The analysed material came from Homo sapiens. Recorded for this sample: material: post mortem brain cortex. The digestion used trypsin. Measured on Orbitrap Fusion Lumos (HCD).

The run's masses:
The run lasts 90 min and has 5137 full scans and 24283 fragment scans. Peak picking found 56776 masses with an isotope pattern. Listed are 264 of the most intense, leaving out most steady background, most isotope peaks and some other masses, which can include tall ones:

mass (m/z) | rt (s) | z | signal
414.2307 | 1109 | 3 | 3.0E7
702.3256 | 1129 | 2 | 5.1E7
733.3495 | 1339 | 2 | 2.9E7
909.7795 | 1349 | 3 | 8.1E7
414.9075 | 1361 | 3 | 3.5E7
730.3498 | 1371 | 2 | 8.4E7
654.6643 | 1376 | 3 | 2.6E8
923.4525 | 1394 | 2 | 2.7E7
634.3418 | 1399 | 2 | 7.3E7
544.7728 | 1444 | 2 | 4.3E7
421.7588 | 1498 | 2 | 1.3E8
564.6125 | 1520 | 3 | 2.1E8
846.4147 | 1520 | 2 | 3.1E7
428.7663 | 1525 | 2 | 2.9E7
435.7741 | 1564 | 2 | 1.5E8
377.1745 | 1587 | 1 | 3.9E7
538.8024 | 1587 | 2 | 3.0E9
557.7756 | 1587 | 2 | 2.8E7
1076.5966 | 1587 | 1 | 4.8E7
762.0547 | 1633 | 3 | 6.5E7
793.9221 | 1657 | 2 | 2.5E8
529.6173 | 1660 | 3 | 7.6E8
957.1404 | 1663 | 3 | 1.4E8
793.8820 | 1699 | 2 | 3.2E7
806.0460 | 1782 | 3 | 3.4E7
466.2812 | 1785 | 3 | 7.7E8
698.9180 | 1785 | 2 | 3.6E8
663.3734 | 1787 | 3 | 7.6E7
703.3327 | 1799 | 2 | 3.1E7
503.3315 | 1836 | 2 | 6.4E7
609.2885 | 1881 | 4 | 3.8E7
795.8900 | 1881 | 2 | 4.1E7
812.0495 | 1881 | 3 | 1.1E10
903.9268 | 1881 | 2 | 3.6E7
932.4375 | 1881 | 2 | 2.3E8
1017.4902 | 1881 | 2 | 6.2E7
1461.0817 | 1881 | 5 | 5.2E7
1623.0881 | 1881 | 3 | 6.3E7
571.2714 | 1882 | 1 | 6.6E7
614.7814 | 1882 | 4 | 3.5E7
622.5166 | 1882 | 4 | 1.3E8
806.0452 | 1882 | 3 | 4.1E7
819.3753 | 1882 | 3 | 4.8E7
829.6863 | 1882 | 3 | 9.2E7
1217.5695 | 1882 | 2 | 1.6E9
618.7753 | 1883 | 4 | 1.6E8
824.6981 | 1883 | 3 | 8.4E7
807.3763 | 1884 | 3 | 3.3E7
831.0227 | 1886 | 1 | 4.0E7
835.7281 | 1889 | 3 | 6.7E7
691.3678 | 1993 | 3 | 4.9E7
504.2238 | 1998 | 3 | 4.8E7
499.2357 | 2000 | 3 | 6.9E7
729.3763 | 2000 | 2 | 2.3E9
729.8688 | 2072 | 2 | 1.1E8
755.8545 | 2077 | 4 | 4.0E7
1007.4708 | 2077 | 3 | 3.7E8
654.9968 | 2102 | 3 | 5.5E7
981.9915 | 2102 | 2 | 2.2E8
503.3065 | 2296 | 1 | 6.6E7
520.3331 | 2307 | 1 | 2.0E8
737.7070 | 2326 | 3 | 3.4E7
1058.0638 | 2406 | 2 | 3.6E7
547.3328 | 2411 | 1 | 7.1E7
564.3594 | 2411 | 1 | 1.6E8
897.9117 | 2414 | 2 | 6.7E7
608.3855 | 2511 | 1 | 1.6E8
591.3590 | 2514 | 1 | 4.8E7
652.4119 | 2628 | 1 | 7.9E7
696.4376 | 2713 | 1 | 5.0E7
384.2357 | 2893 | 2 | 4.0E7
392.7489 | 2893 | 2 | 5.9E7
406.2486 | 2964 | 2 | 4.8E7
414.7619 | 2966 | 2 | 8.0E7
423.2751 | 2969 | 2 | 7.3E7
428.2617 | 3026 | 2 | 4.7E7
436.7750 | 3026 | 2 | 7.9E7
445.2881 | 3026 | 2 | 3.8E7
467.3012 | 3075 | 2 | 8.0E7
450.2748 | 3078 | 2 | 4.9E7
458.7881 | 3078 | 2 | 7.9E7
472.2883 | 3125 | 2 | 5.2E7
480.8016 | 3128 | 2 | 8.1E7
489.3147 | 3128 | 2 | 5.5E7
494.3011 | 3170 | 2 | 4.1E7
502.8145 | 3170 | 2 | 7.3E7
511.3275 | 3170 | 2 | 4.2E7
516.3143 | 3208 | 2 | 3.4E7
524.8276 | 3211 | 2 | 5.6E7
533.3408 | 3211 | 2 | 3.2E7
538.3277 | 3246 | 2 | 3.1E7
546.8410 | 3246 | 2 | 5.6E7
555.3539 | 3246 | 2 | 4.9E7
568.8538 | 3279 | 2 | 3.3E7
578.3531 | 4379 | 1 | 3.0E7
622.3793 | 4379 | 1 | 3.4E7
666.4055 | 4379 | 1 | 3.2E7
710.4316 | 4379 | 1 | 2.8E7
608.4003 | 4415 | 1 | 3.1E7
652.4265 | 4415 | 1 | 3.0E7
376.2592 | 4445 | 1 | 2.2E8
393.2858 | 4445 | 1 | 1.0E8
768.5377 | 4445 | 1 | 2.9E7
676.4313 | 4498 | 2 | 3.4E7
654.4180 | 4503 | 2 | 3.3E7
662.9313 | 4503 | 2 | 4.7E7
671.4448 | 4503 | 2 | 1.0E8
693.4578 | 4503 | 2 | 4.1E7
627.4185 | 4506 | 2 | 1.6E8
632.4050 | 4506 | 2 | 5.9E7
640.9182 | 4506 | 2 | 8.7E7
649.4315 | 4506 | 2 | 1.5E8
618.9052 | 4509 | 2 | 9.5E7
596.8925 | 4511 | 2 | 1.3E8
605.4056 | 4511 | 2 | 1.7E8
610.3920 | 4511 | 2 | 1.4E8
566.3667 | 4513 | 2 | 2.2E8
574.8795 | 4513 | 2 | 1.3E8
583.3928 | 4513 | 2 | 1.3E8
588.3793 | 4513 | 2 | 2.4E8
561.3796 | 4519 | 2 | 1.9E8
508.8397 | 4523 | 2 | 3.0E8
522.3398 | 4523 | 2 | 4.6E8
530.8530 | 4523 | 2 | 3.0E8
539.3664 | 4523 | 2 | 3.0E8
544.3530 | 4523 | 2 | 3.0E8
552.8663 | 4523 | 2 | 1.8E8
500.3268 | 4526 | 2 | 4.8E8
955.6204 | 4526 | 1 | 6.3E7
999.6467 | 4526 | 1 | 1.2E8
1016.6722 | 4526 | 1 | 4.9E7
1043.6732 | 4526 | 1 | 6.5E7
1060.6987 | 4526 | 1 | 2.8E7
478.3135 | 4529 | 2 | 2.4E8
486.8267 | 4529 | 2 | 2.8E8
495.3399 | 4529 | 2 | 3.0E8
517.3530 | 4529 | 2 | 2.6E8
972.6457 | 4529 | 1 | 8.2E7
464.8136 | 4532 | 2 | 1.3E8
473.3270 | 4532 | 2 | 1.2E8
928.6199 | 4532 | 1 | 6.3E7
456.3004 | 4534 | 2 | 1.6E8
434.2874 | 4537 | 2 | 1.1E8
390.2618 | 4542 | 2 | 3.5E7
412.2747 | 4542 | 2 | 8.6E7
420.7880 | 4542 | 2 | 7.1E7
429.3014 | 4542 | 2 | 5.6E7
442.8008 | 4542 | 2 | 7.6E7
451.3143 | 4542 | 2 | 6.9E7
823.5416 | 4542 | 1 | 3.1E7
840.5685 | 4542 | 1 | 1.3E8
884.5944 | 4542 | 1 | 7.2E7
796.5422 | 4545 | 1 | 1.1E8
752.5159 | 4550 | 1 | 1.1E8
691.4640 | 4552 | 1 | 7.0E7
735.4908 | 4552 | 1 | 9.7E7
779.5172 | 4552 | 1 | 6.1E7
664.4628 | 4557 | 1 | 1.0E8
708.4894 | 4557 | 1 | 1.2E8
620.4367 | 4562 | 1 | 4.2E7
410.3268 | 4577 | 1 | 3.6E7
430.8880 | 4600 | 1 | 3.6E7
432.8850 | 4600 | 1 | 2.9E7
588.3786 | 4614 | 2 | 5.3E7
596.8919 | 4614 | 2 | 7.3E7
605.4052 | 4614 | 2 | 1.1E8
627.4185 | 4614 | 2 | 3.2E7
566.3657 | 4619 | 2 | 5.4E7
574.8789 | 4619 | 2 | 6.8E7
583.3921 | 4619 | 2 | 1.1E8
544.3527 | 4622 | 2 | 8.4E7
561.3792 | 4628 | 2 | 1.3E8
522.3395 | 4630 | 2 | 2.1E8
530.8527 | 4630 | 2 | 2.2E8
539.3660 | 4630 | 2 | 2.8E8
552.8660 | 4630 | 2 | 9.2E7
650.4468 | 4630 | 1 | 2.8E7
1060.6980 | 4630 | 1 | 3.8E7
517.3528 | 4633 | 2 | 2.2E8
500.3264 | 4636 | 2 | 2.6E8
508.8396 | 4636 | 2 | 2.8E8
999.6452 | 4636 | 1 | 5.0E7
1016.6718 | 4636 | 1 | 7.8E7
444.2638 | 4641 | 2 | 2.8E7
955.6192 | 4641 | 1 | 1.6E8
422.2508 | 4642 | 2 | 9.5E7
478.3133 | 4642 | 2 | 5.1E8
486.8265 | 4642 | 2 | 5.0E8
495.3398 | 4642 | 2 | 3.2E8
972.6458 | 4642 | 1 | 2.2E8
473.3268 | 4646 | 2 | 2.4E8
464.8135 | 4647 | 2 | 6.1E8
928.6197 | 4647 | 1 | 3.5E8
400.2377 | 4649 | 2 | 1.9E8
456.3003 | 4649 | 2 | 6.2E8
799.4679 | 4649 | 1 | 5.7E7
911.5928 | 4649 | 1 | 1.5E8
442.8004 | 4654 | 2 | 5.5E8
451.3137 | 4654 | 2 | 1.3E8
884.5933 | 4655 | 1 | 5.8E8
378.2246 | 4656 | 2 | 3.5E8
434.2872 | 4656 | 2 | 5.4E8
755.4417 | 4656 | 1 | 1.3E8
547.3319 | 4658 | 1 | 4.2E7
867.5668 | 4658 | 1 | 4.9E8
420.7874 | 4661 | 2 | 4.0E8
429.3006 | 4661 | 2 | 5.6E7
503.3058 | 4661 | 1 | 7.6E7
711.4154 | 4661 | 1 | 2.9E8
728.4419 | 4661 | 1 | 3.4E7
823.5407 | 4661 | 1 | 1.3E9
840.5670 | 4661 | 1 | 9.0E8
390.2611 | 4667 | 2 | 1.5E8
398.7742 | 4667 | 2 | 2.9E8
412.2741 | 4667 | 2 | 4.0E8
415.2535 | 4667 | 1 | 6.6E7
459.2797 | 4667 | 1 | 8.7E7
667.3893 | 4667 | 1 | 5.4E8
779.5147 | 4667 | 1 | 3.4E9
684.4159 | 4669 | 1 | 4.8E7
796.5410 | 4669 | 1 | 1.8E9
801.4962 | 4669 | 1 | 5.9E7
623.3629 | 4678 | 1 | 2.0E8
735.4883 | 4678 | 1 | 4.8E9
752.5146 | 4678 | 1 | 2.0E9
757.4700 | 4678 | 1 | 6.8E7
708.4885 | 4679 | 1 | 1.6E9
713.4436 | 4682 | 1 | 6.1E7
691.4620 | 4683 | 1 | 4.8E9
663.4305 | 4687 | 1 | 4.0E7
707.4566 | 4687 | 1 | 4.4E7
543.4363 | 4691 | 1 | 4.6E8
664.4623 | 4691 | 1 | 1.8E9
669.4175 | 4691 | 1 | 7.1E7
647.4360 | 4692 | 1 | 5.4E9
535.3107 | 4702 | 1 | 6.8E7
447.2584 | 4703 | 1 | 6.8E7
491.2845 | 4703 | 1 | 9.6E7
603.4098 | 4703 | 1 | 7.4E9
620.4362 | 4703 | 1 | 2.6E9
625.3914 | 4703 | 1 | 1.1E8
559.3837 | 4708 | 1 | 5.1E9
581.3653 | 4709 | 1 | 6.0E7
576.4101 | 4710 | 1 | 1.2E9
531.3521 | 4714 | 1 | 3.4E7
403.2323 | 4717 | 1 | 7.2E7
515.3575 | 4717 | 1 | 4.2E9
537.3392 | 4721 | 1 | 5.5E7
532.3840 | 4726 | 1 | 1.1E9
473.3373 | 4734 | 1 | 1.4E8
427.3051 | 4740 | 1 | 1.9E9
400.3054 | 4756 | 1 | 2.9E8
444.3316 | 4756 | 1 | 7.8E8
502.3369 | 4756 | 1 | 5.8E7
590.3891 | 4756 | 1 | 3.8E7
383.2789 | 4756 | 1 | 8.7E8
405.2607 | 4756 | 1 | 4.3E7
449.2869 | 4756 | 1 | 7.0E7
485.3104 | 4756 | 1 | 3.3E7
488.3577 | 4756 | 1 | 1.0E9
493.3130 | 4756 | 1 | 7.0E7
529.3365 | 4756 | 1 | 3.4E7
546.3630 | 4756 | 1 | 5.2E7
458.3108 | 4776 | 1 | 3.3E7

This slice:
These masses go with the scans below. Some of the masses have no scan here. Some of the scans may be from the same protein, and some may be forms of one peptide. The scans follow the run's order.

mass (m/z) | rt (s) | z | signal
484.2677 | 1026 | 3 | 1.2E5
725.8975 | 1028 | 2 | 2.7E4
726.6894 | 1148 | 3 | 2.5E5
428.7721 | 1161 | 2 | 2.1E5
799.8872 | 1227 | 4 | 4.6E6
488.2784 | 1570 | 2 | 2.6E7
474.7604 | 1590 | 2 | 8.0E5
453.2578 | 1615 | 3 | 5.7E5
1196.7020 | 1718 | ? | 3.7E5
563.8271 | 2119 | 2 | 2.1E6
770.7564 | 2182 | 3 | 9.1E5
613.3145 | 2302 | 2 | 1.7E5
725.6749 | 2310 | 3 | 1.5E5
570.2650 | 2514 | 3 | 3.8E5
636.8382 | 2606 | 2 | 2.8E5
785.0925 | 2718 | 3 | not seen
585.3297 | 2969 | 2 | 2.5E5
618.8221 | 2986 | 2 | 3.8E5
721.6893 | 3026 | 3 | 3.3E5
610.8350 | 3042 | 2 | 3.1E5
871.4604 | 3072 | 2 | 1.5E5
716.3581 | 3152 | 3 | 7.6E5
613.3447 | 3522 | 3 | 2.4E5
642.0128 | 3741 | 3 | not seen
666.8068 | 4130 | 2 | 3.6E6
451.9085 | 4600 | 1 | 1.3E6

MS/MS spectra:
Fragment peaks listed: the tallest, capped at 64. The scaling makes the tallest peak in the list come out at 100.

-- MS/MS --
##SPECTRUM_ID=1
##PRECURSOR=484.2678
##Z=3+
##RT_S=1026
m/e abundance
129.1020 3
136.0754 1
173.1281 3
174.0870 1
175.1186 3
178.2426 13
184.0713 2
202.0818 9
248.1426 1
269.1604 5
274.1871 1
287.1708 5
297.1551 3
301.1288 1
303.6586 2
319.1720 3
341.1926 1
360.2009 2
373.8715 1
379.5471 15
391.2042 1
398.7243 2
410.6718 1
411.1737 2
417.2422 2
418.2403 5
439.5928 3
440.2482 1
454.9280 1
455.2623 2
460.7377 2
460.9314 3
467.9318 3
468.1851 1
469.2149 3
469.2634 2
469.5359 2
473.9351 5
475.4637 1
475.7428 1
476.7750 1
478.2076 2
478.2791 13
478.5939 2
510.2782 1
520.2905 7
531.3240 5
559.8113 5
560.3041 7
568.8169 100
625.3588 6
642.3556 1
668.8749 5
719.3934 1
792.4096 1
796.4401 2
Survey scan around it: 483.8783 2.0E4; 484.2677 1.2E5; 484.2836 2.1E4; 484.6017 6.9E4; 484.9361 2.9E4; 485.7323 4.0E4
Peptide matches:
* GGSLPSRHQIVGSR - 0.99
Explained peaks:
174.0870 → a3
175.1186 → y1
184.0713 → b3-H2O
202.0818 → b3
297.1551 → b4-H2O
319.1720 → y3
341.1926 → int PSR
398.7243 → y7^2+
417.2422 → y11^3+
418.2403 → y4
460.7377 → b9^2+
476.7750 → y8^2+
478.2791 → int HQIV
478.5939 → precursor-NH3^3+
520.2905 → y9^2+
531.3240 → y5
559.8113 → y10-H2O^2+
560.3041 → y10-NH3^2+
568.8169 → y10^2+
625.3588 → y11^2+
642.3556 → y6-NH3
668.8749 → y12^2+
719.3934 → int PSRHQI
792.4096 → b8
796.4401 → y7

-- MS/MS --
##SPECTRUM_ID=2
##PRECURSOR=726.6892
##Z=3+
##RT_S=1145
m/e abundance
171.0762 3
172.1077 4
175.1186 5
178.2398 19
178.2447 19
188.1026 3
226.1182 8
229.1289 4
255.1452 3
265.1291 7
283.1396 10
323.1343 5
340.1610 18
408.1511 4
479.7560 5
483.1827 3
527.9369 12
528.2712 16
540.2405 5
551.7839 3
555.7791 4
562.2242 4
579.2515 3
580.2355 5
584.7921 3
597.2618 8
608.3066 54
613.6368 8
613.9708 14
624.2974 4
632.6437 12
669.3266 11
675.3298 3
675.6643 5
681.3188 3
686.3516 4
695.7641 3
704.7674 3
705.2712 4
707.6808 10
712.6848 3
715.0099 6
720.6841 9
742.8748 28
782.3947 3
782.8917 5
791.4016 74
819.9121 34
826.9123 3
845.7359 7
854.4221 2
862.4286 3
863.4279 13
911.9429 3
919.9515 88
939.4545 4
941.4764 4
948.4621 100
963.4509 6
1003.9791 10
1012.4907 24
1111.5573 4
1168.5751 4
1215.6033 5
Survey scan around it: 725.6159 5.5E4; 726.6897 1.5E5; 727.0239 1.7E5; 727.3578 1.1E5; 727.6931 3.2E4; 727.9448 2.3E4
Peptide matches:
* GPQGP[+15.9949]SGPP[+15.9949]GVP[+15.9949]GSP[+15.9949]GSSRP[+15.9949]GLR - 0.75
Explained peaks:
171.0762 → int GP[+15.9949]
175.1186 → y1
226.1182 → int PQ
255.1452 → a3
265.1291 → b3-H2O
283.1396 → b3
323.1343 → b4-NH3
340.1610 → b4
479.7560 → y9^2+
540.2405 → b6
551.7839 → y11^2+
579.2515 → b7-H2O
580.2355 → b7-NH3
597.2618 → b7
608.3066 → y12^2+
632.6437 → y20^3+
675.3298 → y21^3+
675.6643 → y21^3+ isotope
686.3516 → y14^2+
707.6808 → y22^3+
720.6841 → precursor-H2O^3+
742.8748 → y15^2+
782.3947 → y16-H2O^2+
782.8917 → y16-NH3^2+
791.4016 → y16^2+
819.9121 → y17^2+
854.4221 → y18-H2O^2+
863.4279 → y18^2+
919.9515 → y19^2+
939.4545 → y20-H2O^2+
941.4764 → y9-NH3
948.4621 → y20^2+
963.4509 → b11
1003.9791 → y21-NH3^2+
1012.4907 → y21^2+
1215.6033 → y12

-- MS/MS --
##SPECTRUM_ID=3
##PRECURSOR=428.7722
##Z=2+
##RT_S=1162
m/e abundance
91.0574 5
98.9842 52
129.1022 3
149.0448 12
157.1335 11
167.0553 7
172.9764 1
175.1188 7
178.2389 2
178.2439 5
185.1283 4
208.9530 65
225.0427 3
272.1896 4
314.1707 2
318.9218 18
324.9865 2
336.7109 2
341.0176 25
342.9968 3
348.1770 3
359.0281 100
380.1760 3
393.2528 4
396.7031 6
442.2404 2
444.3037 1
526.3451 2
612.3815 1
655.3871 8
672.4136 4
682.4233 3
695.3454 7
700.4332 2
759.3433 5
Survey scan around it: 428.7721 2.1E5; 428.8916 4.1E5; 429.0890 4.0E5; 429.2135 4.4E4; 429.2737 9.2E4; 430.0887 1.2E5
Peptide matches:
* AIEVLRR - 0.85
Explained peaks:
157.1335 → a2
175.1188 → y1
185.1283 → b2
272.1896 → y4^2+
314.1707 → b3
336.7109 → y5^2+
393.2528 → y6^2+
444.3037 → y3
526.3451 → y4-NH3
655.3871 → y5-NH3
672.4136 → y5
682.4233 → b6

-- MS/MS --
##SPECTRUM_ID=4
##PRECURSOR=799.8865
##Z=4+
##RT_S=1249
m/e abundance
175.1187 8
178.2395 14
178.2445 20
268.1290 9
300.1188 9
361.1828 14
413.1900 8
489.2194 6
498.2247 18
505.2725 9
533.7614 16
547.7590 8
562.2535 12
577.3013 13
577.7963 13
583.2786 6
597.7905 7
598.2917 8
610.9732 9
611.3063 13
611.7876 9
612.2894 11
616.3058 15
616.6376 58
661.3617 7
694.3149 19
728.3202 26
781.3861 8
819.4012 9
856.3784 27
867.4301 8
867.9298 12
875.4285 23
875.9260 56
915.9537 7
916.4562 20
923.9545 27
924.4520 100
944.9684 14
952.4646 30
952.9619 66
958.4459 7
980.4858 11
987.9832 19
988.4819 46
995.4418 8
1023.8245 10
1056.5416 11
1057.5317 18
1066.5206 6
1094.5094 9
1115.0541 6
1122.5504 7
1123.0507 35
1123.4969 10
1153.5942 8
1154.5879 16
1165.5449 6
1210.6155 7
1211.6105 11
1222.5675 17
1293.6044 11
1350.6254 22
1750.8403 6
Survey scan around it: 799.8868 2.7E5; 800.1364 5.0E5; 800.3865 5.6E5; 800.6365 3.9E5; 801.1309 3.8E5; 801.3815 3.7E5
Peptide matches: no peptide assigned

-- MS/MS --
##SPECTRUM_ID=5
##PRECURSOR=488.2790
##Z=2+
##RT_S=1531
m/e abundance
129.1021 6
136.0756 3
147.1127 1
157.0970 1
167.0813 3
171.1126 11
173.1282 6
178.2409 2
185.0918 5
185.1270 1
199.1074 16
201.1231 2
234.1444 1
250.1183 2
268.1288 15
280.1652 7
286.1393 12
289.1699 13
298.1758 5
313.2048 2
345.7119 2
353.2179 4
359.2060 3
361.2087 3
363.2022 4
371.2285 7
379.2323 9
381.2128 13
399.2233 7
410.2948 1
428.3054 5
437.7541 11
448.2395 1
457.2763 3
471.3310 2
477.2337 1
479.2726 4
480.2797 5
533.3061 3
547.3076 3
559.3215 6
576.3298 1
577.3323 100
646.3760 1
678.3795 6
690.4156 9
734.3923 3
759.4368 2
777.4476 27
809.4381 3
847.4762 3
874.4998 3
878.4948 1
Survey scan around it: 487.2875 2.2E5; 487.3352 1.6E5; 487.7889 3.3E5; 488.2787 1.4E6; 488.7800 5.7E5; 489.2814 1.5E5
Peptide matches:
* DTLR[+10.0083]TPPR[+10.0083] - 0.20
* TPLDLAAFK - 0.10
More than one sequence is compatible with the scan.
Explained peaks, taking the likeliest candidate:
185.1270 → y1
371.2285 → y6-H2O^2+
379.2323 → y3
479.2726 → precursor-H2O^2+
480.2797 → y4

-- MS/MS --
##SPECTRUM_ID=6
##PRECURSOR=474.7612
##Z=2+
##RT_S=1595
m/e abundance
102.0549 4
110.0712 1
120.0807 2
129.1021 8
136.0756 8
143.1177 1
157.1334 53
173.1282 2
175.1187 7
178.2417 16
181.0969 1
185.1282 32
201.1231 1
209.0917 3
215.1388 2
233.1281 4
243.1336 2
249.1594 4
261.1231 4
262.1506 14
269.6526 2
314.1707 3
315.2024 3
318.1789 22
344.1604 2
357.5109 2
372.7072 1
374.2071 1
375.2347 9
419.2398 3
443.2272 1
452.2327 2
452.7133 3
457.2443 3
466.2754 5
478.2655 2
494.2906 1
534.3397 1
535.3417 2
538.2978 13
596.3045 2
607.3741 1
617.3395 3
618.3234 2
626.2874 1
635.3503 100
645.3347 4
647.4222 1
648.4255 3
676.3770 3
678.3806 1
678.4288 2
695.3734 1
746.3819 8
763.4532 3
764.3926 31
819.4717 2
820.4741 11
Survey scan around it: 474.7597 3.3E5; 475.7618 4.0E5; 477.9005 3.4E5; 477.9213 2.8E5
Peptide matches:
* ALEPYISR - 0.99
Explained peaks:
102.0549 → Imm-E
136.0756 → Imm-Y
157.1334 → a2
173.1282 → int IS-CO
175.1187 → y1
185.1282 → b2
201.1231 → int IS
215.1388 → int LE-CO
233.1281 → int PY-CO
243.1336 → int LE
261.1231 → int PY
262.1506 → y2
269.6526 → y4^2+
314.1707 → b3
318.1789 → y5^2+
374.2071 → int PYI
375.2347 → y3
538.2978 → y4
617.3395 → y5-H2O
618.3234 → y5-NH3
635.3503 → y5
746.3819 → y6-H2O
764.3926 → y6

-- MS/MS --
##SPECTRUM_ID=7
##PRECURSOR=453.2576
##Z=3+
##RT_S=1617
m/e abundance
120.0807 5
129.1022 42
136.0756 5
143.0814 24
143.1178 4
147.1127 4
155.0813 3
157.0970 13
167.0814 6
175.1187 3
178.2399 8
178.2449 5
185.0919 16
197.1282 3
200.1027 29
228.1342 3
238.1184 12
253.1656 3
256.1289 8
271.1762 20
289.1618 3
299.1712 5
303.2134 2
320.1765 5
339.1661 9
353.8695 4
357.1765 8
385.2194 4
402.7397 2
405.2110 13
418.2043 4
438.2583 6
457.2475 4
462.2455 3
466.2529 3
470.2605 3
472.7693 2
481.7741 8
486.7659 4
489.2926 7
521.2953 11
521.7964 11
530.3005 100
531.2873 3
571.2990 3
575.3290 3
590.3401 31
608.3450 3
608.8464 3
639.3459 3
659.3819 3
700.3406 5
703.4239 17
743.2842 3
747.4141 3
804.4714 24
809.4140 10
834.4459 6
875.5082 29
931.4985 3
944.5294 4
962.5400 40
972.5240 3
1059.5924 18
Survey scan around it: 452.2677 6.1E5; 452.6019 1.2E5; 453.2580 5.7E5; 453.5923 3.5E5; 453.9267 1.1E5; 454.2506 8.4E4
Peptide matches:
* AAGVPSATITWRK - 0.99
Explained peaks:
129.1022 → y1-H2O
143.0814 → b2
147.1127 → y1
157.0970 → int GV
167.0814 → int PS-H2O
185.0919 → int PS
197.1282 → int VP
200.1027 → b3
228.1342 → int AGV
238.1184 → int PSA-H2O
256.1289 → int PSA
271.1762 → a4
299.1712 → b4
303.2134 → y2
357.1765 → int PSAT
402.7397 → y6^2+
438.2583 → y7^2+
470.2605 → int PSATI
472.7693 → y8-H2O^2+
481.7741 → y8^2+
489.2926 → y3
521.2953 → y9-H2O^2+
521.7964 → y9-H2O^2+ isotope
530.3005 → y9^2+
590.3401 → y4
608.3450 → y11^2+
608.8464 → y11^2+ isotope
703.4239 → y5
804.4714 → y6
875.5082 → y7
944.5294 → y8-H2O
962.5400 → y8
1059.5924 → y9

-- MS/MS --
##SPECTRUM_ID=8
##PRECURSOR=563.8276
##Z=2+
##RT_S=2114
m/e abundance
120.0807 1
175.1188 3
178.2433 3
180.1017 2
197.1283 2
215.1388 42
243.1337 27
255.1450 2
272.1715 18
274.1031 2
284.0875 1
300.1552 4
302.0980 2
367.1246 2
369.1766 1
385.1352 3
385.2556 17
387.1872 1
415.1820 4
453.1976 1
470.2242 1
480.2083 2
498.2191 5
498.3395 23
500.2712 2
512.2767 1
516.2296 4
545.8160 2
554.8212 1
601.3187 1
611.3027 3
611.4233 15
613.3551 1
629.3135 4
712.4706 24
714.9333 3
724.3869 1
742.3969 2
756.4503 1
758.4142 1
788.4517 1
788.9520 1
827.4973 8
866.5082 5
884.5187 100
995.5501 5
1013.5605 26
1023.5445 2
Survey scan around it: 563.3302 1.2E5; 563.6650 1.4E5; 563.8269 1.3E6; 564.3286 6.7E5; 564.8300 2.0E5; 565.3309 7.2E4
Peptide matches:
* LEGDTLIIPR - 0.99
Explained peaks:
175.1188 → y1
215.1388 → a2
243.1337 → b2
255.1450 → y2-NH3
272.1715 → y2
274.1031 → int GDT
284.0875 → int EGD-H2O
300.1552 → b3
302.0980 → int EGD
385.2556 → y3
387.1872 → a4
415.1820 → b4
498.2191 → b5-H2O
498.3395 → y4
516.2296 → b5
554.8212 → precursor-H2O^2+
601.3187 → a6
611.3027 → b6-H2O
611.4233 → y5
629.3135 → b6
712.4706 → y6
724.3869 → b7-H2O
742.3969 → b7
827.4973 → y7
866.5082 → y8-H2O
884.5187 → y8
995.5501 → y9-H2O
1013.5605 → y9

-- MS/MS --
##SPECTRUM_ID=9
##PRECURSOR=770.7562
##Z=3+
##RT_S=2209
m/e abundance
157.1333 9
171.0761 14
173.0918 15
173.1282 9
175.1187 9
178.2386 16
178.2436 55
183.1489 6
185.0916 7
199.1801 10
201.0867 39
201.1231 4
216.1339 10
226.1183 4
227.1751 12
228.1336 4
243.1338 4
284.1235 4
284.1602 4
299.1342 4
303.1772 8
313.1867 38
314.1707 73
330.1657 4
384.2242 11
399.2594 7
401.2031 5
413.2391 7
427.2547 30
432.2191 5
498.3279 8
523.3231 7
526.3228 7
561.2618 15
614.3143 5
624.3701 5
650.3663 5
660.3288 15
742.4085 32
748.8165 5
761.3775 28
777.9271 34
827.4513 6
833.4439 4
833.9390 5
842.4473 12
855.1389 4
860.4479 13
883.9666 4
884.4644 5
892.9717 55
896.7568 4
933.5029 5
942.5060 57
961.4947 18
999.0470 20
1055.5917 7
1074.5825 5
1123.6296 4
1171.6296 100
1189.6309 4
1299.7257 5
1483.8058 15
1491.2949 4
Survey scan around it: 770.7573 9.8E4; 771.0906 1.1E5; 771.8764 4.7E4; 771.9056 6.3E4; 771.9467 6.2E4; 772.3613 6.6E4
Peptide matches:
* AELLVTEAPSKPITVTVEEQR - 0.99
Explained peaks:
173.0918 → a2
173.1282 → int VT-CO
175.1187 → y1
185.0916 → int PS
199.1801 → int LL-CO
201.0867 → b2
201.1231 → int VT
216.1339 → int SK
227.1751 → int LL
243.1338 → int EL
303.1772 → y2
313.1867 → int PSK
314.1707 → b3
330.1657 → int VTE
384.2242 → int APSK
399.2594 → a4
401.2031 → int VTEA
427.2547 → b4
432.2191 → y3
498.3279 → a5
523.3231 → int PSKPI
526.3228 → b5
561.2618 → y4
624.3701 → int PSKPIT
650.3663 → y11^2+
660.3288 → y5
742.4085 → y13^2+
761.3775 → y6
777.9271 → y14^2+
827.4513 → b8
833.4439 → y15-H2O^2+
833.9390 → y15-NH3^2+
842.4473 → y15^2+
860.4479 → y7
883.9666 → y16-H2O^2+
884.4644 → y16-NH3^2+
892.9717 → y16^2+
933.5029 → y17-H2O^2+
942.5060 → y17^2+
961.4947 → y8
999.0470 → y18^2+
1055.5917 → y19^2+
1074.5825 → y9
1171.6296 → y10
1299.7257 → y11
1483.8058 → y13

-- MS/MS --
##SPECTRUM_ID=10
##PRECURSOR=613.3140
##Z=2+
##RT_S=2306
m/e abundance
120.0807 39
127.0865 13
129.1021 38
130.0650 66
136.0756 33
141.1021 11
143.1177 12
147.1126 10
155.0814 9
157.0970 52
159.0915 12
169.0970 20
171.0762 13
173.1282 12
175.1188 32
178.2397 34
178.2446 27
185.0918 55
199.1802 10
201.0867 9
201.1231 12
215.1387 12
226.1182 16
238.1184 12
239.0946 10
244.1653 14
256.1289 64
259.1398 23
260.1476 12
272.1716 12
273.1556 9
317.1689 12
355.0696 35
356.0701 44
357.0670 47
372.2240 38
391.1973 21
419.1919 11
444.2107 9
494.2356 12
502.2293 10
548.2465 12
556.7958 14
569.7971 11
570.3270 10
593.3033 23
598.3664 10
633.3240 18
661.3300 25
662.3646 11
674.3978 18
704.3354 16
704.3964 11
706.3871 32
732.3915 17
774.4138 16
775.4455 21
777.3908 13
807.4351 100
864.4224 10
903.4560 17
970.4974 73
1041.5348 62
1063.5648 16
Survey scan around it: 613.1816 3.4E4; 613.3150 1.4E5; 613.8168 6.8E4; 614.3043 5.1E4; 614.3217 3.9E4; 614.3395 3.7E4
Peptide matches:
* SPAYTLVW[+31.9898]TR - 0.90
Explained peaks:
136.0756 → Imm-Y
141.1021 → int PA-CO
157.0970 → a2
159.0915 → Imm-W
169.0970 → int PA
175.1188 → y1
185.0918 → b2
215.1387 → int TL
238.1184 → b3-H2O
256.1289 → b3
259.1398 → y2-NH3
391.1973 → a4
419.1919 → b4
494.2356 → y3
502.2293 → b5-H2O
569.7971 → y9^2+
593.3033 → y4
633.3240 → b6
704.3964 → a7
706.3871 → y5
732.3915 → b7
807.4351 → y6
970.4974 → y7
1041.5348 → y8

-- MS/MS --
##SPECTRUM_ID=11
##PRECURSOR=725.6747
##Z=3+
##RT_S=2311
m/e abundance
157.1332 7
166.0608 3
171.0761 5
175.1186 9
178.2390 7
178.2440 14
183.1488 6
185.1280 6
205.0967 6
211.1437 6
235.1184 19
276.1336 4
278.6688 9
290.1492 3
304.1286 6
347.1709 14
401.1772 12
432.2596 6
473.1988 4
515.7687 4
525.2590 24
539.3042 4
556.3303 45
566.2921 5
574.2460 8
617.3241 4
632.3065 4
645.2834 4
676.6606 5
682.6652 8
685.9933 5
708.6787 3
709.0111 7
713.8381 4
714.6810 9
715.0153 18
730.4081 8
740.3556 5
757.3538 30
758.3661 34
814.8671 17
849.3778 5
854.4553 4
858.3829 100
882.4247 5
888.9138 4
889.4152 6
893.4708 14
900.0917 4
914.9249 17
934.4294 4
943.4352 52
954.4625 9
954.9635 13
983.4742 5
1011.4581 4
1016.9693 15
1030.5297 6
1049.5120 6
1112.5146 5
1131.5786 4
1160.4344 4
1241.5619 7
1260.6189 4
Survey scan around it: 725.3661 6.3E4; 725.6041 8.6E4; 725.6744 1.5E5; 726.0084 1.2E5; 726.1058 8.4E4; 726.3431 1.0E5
Peptide matches:
* AAFGISDSYVDGSSFDPQRR - 0.99
Explained peaks:
175.1186 → y1
205.0967 → int FG
276.1336 → int AFG
278.6688 → y4^2+
290.1492 → b3
347.1709 → b4
525.2590 → y9^2+
539.3042 → y4-NH3
556.3303 → y4
632.3065 → y11^2+
713.8381 → y12^2+
757.3538 → y13^2+
814.8671 → y14^2+
849.3778 → y15-H2O^2+
858.3829 → y15^2+
914.9249 → y16^2+
934.4294 → y17-H2O^2+
943.4352 → y17^2+
1016.9693 → y18^2+
1049.5120 → y9

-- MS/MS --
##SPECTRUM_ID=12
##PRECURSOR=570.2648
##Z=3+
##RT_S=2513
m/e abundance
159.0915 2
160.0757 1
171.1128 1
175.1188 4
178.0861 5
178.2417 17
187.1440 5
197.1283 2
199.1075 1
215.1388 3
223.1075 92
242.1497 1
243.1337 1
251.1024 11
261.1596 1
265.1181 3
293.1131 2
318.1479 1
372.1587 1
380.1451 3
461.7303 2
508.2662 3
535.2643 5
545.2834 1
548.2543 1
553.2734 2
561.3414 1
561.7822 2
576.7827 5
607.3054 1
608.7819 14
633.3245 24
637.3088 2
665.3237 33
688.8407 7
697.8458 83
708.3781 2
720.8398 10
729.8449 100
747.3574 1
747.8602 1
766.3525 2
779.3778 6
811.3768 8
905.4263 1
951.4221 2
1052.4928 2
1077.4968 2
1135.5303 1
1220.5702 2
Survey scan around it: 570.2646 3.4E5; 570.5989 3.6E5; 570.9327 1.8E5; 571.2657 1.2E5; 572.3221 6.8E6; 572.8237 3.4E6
Peptide matches:
* SYEIM[+15.9949]FREEFWR - 0.99
Explained peaks:
159.0915 → Imm-W
175.1188 → y1
215.1388 → int EI-CO
223.1075 → a2
243.1337 → int EI
251.1024 → b2
265.1181 → int YE-CO
293.1131 → int YE
380.1451 → b3
461.7303 → y6^2+
508.2662 → y3
535.2643 → y7^2+
576.7827 → y8-CH4SO^2+
608.7819 → y8^2+
633.3245 → y9-CH4SO^2+
637.3088 → y4
665.3237 → y9^2+
697.8458 → y10-CH4SO^2+
720.8398 → y10-H2O^2+
729.8449 → y10^2+
766.3525 → y5
779.3778 → y11-CH4SO^2+
811.3768 → y11^2+
905.4263 → y6-NH3
1052.4928 → y7-NH3

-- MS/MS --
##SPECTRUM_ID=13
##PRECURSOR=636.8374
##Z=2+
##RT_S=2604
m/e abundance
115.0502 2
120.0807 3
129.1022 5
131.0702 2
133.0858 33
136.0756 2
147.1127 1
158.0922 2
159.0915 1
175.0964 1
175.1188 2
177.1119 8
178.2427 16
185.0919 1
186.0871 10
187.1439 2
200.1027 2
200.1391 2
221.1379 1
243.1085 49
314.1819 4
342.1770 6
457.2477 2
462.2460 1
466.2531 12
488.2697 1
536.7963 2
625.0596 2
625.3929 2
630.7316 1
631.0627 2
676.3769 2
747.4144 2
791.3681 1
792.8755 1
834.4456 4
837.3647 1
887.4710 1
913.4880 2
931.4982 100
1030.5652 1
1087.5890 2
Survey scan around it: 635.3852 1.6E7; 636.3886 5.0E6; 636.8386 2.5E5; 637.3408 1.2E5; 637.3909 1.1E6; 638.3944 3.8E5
Peptide matches:
* [+43.0058]-AAGVPSATITWR - 0.90
Explained peaks:
115.0502 → b1
158.0922 → a2
159.0915 → Imm-W
175.1188 → y1
185.0919 → int PS
186.0871 → b2
243.1085 → b3
314.1819 → a4
342.1770 → b4
457.2477 → y8-H2O^2+
462.2460 → y3
466.2531 → y8^2+
676.3769 → y5
747.4144 → y6
834.4456 → y7
913.4880 → y8-H2O
931.4982 → y8
1030.5652 → y9
1087.5890 → y10

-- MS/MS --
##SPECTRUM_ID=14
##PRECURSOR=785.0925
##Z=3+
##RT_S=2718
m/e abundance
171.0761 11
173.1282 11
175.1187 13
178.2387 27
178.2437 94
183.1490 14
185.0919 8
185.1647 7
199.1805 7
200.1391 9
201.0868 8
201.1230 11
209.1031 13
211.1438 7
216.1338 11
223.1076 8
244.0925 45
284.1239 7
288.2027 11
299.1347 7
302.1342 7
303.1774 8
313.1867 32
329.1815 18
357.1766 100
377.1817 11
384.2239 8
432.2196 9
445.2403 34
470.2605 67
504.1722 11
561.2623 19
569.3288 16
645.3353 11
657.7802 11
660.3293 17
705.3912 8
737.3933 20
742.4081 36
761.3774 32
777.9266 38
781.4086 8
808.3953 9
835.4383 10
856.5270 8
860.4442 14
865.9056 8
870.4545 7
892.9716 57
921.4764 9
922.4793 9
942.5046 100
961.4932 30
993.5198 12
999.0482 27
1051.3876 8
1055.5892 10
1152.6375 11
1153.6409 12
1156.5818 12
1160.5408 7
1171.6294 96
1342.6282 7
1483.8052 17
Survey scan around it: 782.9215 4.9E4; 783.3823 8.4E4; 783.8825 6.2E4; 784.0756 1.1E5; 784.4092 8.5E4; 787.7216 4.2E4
Compared with scan 9, this peptide measures about 43.01 Da heavier. Shared peaks include that scan's y10, y13, y13^2+, y14^2+, y16^2+, y17^2+, y18^2+ and y19^2+. Moved by the same mass: scan 9's b2 to 244.0925, b3 to 357.1766, b4 to 470.2605, b5 to 569.3288, b8 to 870.4545.
Peptide matches:
* [+43.0058]-AELLVTEAPSKPITVTVEEQR - 0.85
Explained peaks:
173.1282 → int VT-CO
175.1187 → y1
183.1490 → int PI-CO
185.0919 → int PS
201.0868 → int EA
201.1230 → int VT
211.1438 → int PI
216.1338 → int SK
244.0925 → b2
284.1239 → int TEA-H2O
302.1342 → int TEA
303.1774 → y2
313.1867 → int PSK
329.1815 → a3
357.1766 → b3
384.2239 → int APSK
432.2196 → y3
470.2605 → b4
561.2623 → y4
569.3288 → b5
660.3293 → y5
742.4081 → y13^2+
761.3774 → y6
777.9266 → y14^2+
781.4086 → b7-H2O
860.4442 → y7
870.4545 → b8
892.9716 → y16^2+
942.5046 → y17^2+
961.4932 → y8
999.0482 → y18^2+
1055.5892 → y19^2+
1171.6294 → y10
1483.8052 → y13

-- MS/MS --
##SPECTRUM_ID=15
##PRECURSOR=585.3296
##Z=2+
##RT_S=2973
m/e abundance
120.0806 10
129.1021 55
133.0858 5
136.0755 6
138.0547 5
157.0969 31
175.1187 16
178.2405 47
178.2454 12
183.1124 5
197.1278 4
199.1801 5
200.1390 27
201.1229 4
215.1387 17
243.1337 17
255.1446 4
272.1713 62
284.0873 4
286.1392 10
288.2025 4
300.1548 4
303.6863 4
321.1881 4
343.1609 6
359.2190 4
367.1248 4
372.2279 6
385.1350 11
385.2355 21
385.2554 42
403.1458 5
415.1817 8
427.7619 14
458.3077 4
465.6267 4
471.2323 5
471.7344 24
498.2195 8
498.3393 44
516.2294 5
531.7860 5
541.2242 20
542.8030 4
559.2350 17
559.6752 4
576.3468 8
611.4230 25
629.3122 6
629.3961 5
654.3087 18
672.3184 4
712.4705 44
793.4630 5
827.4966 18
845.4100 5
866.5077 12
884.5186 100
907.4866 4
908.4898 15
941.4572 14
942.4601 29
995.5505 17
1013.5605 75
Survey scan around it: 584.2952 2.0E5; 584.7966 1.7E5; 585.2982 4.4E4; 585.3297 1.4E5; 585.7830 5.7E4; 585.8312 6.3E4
Relative to scan 8, this peptide measures about 43.00 Da heavier. Shared peaks include scan 8's y2, y3, y4, y5, y6, y7, y8 and y9. Moved by the same mass: scan 8's b2 to 286.1392, b3 to 343.1609, b5 to 559.2350, b6 to 672.3184.
Peptide matches:
* [+43.0058]-LEGDTLIIPR - 0.90
Explained peaks:
129.1021 → a1
157.0969 → b1
175.1187 → y1
197.1278 → int TL-H2O
215.1387 → int TL
255.1446 → y2-NH3
272.1713 → y2
286.1392 → b2
343.1609 → b3
385.2554 → y3
403.1458 → int EGDT
498.3393 → y4
541.2242 → b5-H2O
559.2350 → b5
611.4230 → y5
654.3087 → b6-H2O
672.3184 → b6
712.4705 → y6
827.4966 → y7
866.5077 → y8-H2O
884.5186 → y8
1013.5605 → y9

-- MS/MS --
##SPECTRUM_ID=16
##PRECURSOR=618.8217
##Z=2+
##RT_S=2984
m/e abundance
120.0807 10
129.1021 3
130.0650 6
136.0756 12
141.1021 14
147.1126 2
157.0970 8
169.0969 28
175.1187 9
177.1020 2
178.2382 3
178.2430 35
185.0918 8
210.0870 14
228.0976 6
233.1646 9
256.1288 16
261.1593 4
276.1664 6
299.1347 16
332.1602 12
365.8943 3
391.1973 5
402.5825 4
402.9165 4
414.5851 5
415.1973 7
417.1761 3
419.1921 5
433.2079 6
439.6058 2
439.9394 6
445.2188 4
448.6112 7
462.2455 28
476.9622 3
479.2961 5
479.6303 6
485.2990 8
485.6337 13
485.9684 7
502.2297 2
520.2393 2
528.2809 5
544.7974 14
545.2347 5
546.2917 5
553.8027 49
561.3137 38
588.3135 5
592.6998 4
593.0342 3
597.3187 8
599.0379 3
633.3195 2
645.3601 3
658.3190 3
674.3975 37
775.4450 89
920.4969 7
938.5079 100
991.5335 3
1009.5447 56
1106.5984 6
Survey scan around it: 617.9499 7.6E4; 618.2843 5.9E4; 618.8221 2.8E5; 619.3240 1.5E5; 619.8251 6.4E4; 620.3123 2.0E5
Peptide matches:
* [+43.0058]-SPAYTLVWTR - 0.90
Explained peaks:
136.0756 → Imm-Y
141.1021 → int PA-CO
169.0969 → int PA
175.1187 → y1
210.0870 → b2-H2O
228.0976 → b2
276.1664 → y2
299.1347 → b3
332.1602 → int PAY
433.2079 → int PAYT
445.2188 → y3-NH3
462.2455 → y3
544.7974 → y9-H2O^2+
545.2347 → b5-H2O
546.2917 → int PAYTL
553.8027 → y9^2+
561.3137 → y4
645.3601 → int PAYTLV
658.3190 → b6-H2O
674.3975 → y5
775.4450 → y6
920.4969 → y7-H2O
938.5079 → y7
991.5335 → y8-H2O
1009.5447 → y8
1106.5984 → y9

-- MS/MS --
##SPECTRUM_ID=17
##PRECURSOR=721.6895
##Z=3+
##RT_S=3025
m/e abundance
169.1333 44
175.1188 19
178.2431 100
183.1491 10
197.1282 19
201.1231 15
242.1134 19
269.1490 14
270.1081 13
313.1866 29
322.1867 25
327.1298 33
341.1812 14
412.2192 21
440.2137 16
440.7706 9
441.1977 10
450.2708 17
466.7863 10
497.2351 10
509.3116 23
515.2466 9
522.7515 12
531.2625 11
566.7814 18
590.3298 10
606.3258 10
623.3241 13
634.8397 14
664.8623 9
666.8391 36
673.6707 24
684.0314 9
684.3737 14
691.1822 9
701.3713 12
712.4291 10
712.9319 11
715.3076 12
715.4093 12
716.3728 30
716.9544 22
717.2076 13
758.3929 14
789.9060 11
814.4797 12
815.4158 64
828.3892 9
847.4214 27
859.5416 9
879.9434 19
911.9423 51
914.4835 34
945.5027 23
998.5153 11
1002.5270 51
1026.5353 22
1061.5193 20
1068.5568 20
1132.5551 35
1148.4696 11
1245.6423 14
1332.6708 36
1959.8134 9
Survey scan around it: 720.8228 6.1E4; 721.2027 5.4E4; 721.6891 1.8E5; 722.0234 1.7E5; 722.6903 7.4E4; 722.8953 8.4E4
Peptide matches:
* SGPVEDFVSLAM[+15.9949]VGGHLEFR - 0.99
Explained peaks:
175.1188 → y1
242.1134 → b3
313.1866 → a4
322.1867 → y2
341.1812 → b4
441.1977 → int PVED
522.7515 → y9-NH3^2+
531.2625 → y9^2+
566.7814 → y10^2+
623.3241 → y11^2+
634.8397 → y12-CH4SO^2+
666.8391 → y12^2+
673.6707 → y18^3+
684.3737 → y13-CH4SO^2+
701.3713 → y5
716.3728 → y13^2+
758.3929 → y6
789.9060 → y14^2+
815.4158 → y7
847.4214 → y15^2+
879.9434 → y16-CH4SO^2+
911.9423 → y16^2+
914.4835 → y8
1061.5193 → y9
1068.5568 → y10-CH4SO
1132.5551 → y10
1245.6423 → y11
1332.6708 → y12

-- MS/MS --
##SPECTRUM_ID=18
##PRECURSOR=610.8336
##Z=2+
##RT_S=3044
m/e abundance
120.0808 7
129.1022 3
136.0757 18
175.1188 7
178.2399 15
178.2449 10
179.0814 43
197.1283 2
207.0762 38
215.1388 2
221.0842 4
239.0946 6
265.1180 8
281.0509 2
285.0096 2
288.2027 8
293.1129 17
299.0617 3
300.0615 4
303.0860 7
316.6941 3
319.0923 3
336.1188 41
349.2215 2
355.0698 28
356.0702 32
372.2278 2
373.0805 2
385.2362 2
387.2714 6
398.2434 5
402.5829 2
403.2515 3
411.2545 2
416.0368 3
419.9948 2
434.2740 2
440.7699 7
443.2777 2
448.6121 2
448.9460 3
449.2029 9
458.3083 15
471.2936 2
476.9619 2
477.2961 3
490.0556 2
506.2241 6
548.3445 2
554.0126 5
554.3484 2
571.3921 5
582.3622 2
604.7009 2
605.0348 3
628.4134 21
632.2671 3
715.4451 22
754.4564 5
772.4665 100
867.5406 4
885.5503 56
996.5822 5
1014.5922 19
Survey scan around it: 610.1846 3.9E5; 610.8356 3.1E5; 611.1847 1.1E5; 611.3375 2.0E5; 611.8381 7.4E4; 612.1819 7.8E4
Peptide matches:
* [+43.0058]-YELGSGLAVLR - 0.85
Explained peaks:
136.0757 → Imm-Y
175.1188 → y1
179.0814 → a1
207.0762 → b1
288.2027 → y2
336.1188 → b2
349.2215 → y7-H2O^2+
387.2714 → y3
434.2740 → y9-H2O^2+
443.2777 → y9^2+
449.2029 → b3
458.3083 → y4
506.2241 → b4
571.3921 → y5
628.4134 → y6
632.2671 → b6-H2O
715.4451 → y7
754.4564 → y8-H2O
772.4665 → y8
867.5406 → y9-H2O
885.5503 → y9
996.5822 → y10-H2O
1014.5922 → y10

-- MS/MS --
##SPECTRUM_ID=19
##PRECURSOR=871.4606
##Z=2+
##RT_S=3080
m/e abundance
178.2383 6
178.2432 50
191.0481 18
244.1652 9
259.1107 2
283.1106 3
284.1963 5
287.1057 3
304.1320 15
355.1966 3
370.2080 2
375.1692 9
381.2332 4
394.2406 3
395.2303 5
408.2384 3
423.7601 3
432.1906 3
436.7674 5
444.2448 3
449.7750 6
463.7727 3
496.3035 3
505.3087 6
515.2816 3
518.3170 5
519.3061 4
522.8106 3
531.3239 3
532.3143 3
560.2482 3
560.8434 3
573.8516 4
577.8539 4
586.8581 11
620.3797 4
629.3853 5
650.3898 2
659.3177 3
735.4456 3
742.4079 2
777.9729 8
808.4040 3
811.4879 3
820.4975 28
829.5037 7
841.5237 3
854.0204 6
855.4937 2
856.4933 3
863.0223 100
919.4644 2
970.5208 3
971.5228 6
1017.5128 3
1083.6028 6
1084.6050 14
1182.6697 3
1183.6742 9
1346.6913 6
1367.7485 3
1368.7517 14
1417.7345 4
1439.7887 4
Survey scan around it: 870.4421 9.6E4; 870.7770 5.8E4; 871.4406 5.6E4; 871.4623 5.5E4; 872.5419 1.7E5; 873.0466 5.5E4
Peptide matches:
* [+43.0058]-M[+15.9949]IAGQVLDINLAAEPK - 0.90
Explained peaks:
191.0481 → b1
244.1652 → y2
304.1320 → b2
355.1966 → y3-H2O
375.1692 → b3
432.1906 → b4
444.2448 → y4
515.2816 → y5
560.2482 → b5
659.3177 → b6
742.4079 → y7
855.4937 → y8
970.5208 → y9
1083.6028 → y10
1182.6697 → y11
1367.7485 → y13

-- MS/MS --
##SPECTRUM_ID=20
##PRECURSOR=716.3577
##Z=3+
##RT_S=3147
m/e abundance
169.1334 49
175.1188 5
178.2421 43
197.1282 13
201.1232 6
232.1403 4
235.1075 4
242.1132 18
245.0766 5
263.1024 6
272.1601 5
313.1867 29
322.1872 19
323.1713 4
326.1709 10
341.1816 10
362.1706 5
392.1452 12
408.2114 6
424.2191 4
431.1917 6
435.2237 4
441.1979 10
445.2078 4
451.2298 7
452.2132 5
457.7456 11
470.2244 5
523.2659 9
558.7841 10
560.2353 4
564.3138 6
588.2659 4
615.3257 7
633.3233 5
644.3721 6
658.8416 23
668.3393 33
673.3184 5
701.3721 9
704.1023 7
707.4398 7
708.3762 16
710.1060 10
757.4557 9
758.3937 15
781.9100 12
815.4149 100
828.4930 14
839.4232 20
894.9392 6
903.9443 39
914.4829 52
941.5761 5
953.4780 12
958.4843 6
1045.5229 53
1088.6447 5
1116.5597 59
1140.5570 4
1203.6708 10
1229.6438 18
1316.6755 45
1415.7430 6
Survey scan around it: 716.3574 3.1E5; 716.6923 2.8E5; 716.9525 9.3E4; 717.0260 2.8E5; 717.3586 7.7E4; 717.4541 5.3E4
Relative to scan 17, this peptide measures about 16.00 Da lighter. Recurring here: that scan's b3, b4, y1, y2, y5, y6, y7 and y8. Moved by the same mass, divided by the ion's charge: that scan's y9 to 1045.5229, y9^2+ to 523.2659, y10 to 1116.5597, y10^2+ to 558.7841, y11 to 1229.6438.
Peptide matches:
* SGPVEDFVSLAMVGGHLEFR - 0.99
Explained peaks:
169.1334 → int PV-CO
175.1188 → y1
197.1282 → int PV
201.1232 → int SL
235.1075 → int DF-CO
242.1132 → b3
245.0766 → int ED
263.1024 → int DF
272.1601 → int SLA
313.1867 → a4
322.1872 → y2
323.1713 → b4-H2O
326.1709 → int PVE
341.1816 → b4
362.1706 → int DFV
392.1452 → int EDF
408.2114 → y7^2+
441.1979 → int PVED
451.2298 → y3
452.2132 → b5-H2O
457.7456 → y8^2+
470.2244 → b5
523.2659 → y9^2+
558.7841 → y10^2+
564.3138 → y4
588.2659 → int PVEDF
615.3257 → y11^2+
658.8416 → y12^2+
668.3393 → y18^3+
701.3721 → y5
708.3762 → y13^2+
758.3937 → y6
781.9100 → y14^2+
815.4149 → y7
839.4232 → y15^2+
894.9392 → y16-H2O^2+
903.9443 → y16^2+
914.4829 → y8
953.4780 → y17^2+
1045.5229 → y9
1116.5597 → y10
1229.6438 → y11
1316.6755 → y12
1415.7430 → y13

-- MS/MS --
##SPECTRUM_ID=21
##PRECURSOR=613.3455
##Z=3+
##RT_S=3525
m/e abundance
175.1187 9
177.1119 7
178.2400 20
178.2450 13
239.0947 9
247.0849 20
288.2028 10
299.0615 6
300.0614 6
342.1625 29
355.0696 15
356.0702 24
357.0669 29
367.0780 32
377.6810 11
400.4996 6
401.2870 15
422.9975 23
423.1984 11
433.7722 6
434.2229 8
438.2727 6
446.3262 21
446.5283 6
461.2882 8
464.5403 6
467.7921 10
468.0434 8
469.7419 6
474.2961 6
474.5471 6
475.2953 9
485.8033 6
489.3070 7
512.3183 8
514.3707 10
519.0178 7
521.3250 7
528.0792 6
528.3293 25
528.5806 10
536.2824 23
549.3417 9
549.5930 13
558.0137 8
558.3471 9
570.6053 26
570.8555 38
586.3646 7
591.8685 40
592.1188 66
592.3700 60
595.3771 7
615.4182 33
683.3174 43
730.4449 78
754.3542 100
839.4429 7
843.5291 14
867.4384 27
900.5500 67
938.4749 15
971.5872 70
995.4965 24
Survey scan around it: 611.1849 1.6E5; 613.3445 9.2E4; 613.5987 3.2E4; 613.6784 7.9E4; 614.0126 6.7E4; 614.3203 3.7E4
Peptide matches:
* [+43.0058]-EHLLM[+15.9949]ALAGIDTLLIR - 0.65
Explained peaks:
175.1187 → y1
288.2028 → y2
342.1625 → b5^2+
377.6810 → b6^2+
401.2870 → y3
423.1984 → b3
434.2229 → b7^2+
469.7419 → b8^2+
514.3707 → y4
536.2824 → b4
615.4182 → y5
683.3174 → b5
730.4449 → y6
754.3542 → b6
839.4429 → a7
843.5291 → y7
867.4384 → b7
900.5500 → y8
938.4749 → b8
971.5872 → y9
995.4965 → b9

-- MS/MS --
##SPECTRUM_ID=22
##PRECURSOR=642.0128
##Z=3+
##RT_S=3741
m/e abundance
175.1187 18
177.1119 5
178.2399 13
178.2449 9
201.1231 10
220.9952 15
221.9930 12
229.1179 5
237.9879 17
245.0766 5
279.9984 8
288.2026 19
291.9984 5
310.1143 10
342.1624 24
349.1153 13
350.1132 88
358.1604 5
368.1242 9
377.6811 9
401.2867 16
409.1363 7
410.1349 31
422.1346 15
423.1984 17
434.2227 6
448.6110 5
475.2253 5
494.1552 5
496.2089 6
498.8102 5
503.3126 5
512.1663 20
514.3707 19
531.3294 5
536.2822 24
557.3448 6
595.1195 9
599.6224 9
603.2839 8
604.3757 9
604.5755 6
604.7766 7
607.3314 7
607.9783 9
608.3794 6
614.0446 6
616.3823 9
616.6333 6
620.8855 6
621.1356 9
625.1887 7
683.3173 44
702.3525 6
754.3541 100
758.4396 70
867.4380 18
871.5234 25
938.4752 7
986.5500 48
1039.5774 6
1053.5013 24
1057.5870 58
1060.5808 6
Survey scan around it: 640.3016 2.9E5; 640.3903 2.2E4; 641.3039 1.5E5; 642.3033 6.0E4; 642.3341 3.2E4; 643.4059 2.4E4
Peptide matches:
* [+43.0058]-EHLLM[+15.9949]ALADLDELLIR - 0.85
Explained peaks:
175.1187 → y1
201.1231 → int DL-CO
229.1179 → int DL
245.0766 → int DE
288.2026 → y2
310.1143 → b2
342.1624 → b5^2+
358.1604 → int LDE
377.6811 → b6^2+
401.2867 → y3
423.1984 → b3
434.2227 → b7^2+
514.3707 → y4
536.2822 → b4
683.3173 → b5
754.3541 → b6
758.4396 → y6
867.4380 → b7
871.5234 → y7
938.4752 → b8
986.5500 → y8
1039.5774 → y9-H2O
1053.5013 → b9
1057.5870 → y9

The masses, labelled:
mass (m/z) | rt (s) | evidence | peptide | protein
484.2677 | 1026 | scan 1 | GGSLPSRHQIVGSR | HSPG2
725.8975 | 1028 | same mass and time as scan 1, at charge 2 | GGSLPSRHQIVGSR | HSPG2
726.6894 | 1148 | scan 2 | GPQGP[+15.9949]SGPP[+15.9949]GVP[+15.9949]GSP[+15.9949]GSSRP[+15.9949]GLR (uncertain) | COL4A3, if the peptide is right
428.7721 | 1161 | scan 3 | AIEVLRR | -
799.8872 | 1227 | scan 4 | unlabelled | -
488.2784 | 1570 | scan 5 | DTLR[+10.0083]TPPR[+10.0083] (only a guess) | SRRM2, if the peptide is right
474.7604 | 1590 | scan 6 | ALEPYISR | COL4A3
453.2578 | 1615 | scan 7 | AAGVPSATITWRK | HSPG2
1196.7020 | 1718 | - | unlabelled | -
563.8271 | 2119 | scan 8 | LEGDTLIIPR | HSPG2
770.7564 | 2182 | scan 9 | AELLVTEAPSKPITVTVEEQR | HSPG2
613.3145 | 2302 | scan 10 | SPAYTLVW[+31.9898]TR | HSPG2
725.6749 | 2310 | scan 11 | AAFGISDSYVDGSSFDPQRR | SRRM2
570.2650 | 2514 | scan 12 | SYEIM[+15.9949]FREEFWR | HSPG2
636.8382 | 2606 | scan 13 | [+43.0058]-AAGVPSATITWR | HSPG2
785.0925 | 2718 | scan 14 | [+43.0058]-AELLVTEAPSKPITVTVEEQR | HSPG2
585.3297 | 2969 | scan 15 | [+43.0058]-LEGDTLIIPR | HSPG2
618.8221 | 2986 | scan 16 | [+43.0058]-SPAYTLVWTR | HSPG2
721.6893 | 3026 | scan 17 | SGPVEDFVSLAM[+15.9949]VGGHLEFR | HSPG2
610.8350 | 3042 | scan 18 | [+43.0058]-YELGSGLAVLR | HSPG2
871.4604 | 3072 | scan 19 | [+43.0058]-M[+15.9949]IAGQVLDINLAAEPK | HNRNPC
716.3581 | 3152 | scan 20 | SGPVEDFVSLAMVGGHLEFR | HSPG2
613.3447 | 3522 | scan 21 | [+43.0058]-EHLLM[+15.9949]ALAGIDTLLIR (uncertain) | HSPG2, if the peptide is right
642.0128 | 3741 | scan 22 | [+43.0058]-EHLLM[+15.9949]ALADLDELLIR | HSPG2
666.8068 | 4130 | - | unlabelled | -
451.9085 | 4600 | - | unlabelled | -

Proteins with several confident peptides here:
- Scans 1, 7, 8, 9, 10, 12, 13, 14, 15, 16, 17, 18, 20 and 22: 10 peptides of Basement membrane-specific heparan sulfate proteoglycan core protein (HSPG2, P98160). These scans cover residues 1458-1469, 1479-1494, 1759-1779, 1799-1808, 1979-1991, 2571-2584, 3258-3267 and 3973-4003 of its 4391 residues. Scan 21 may belong here too.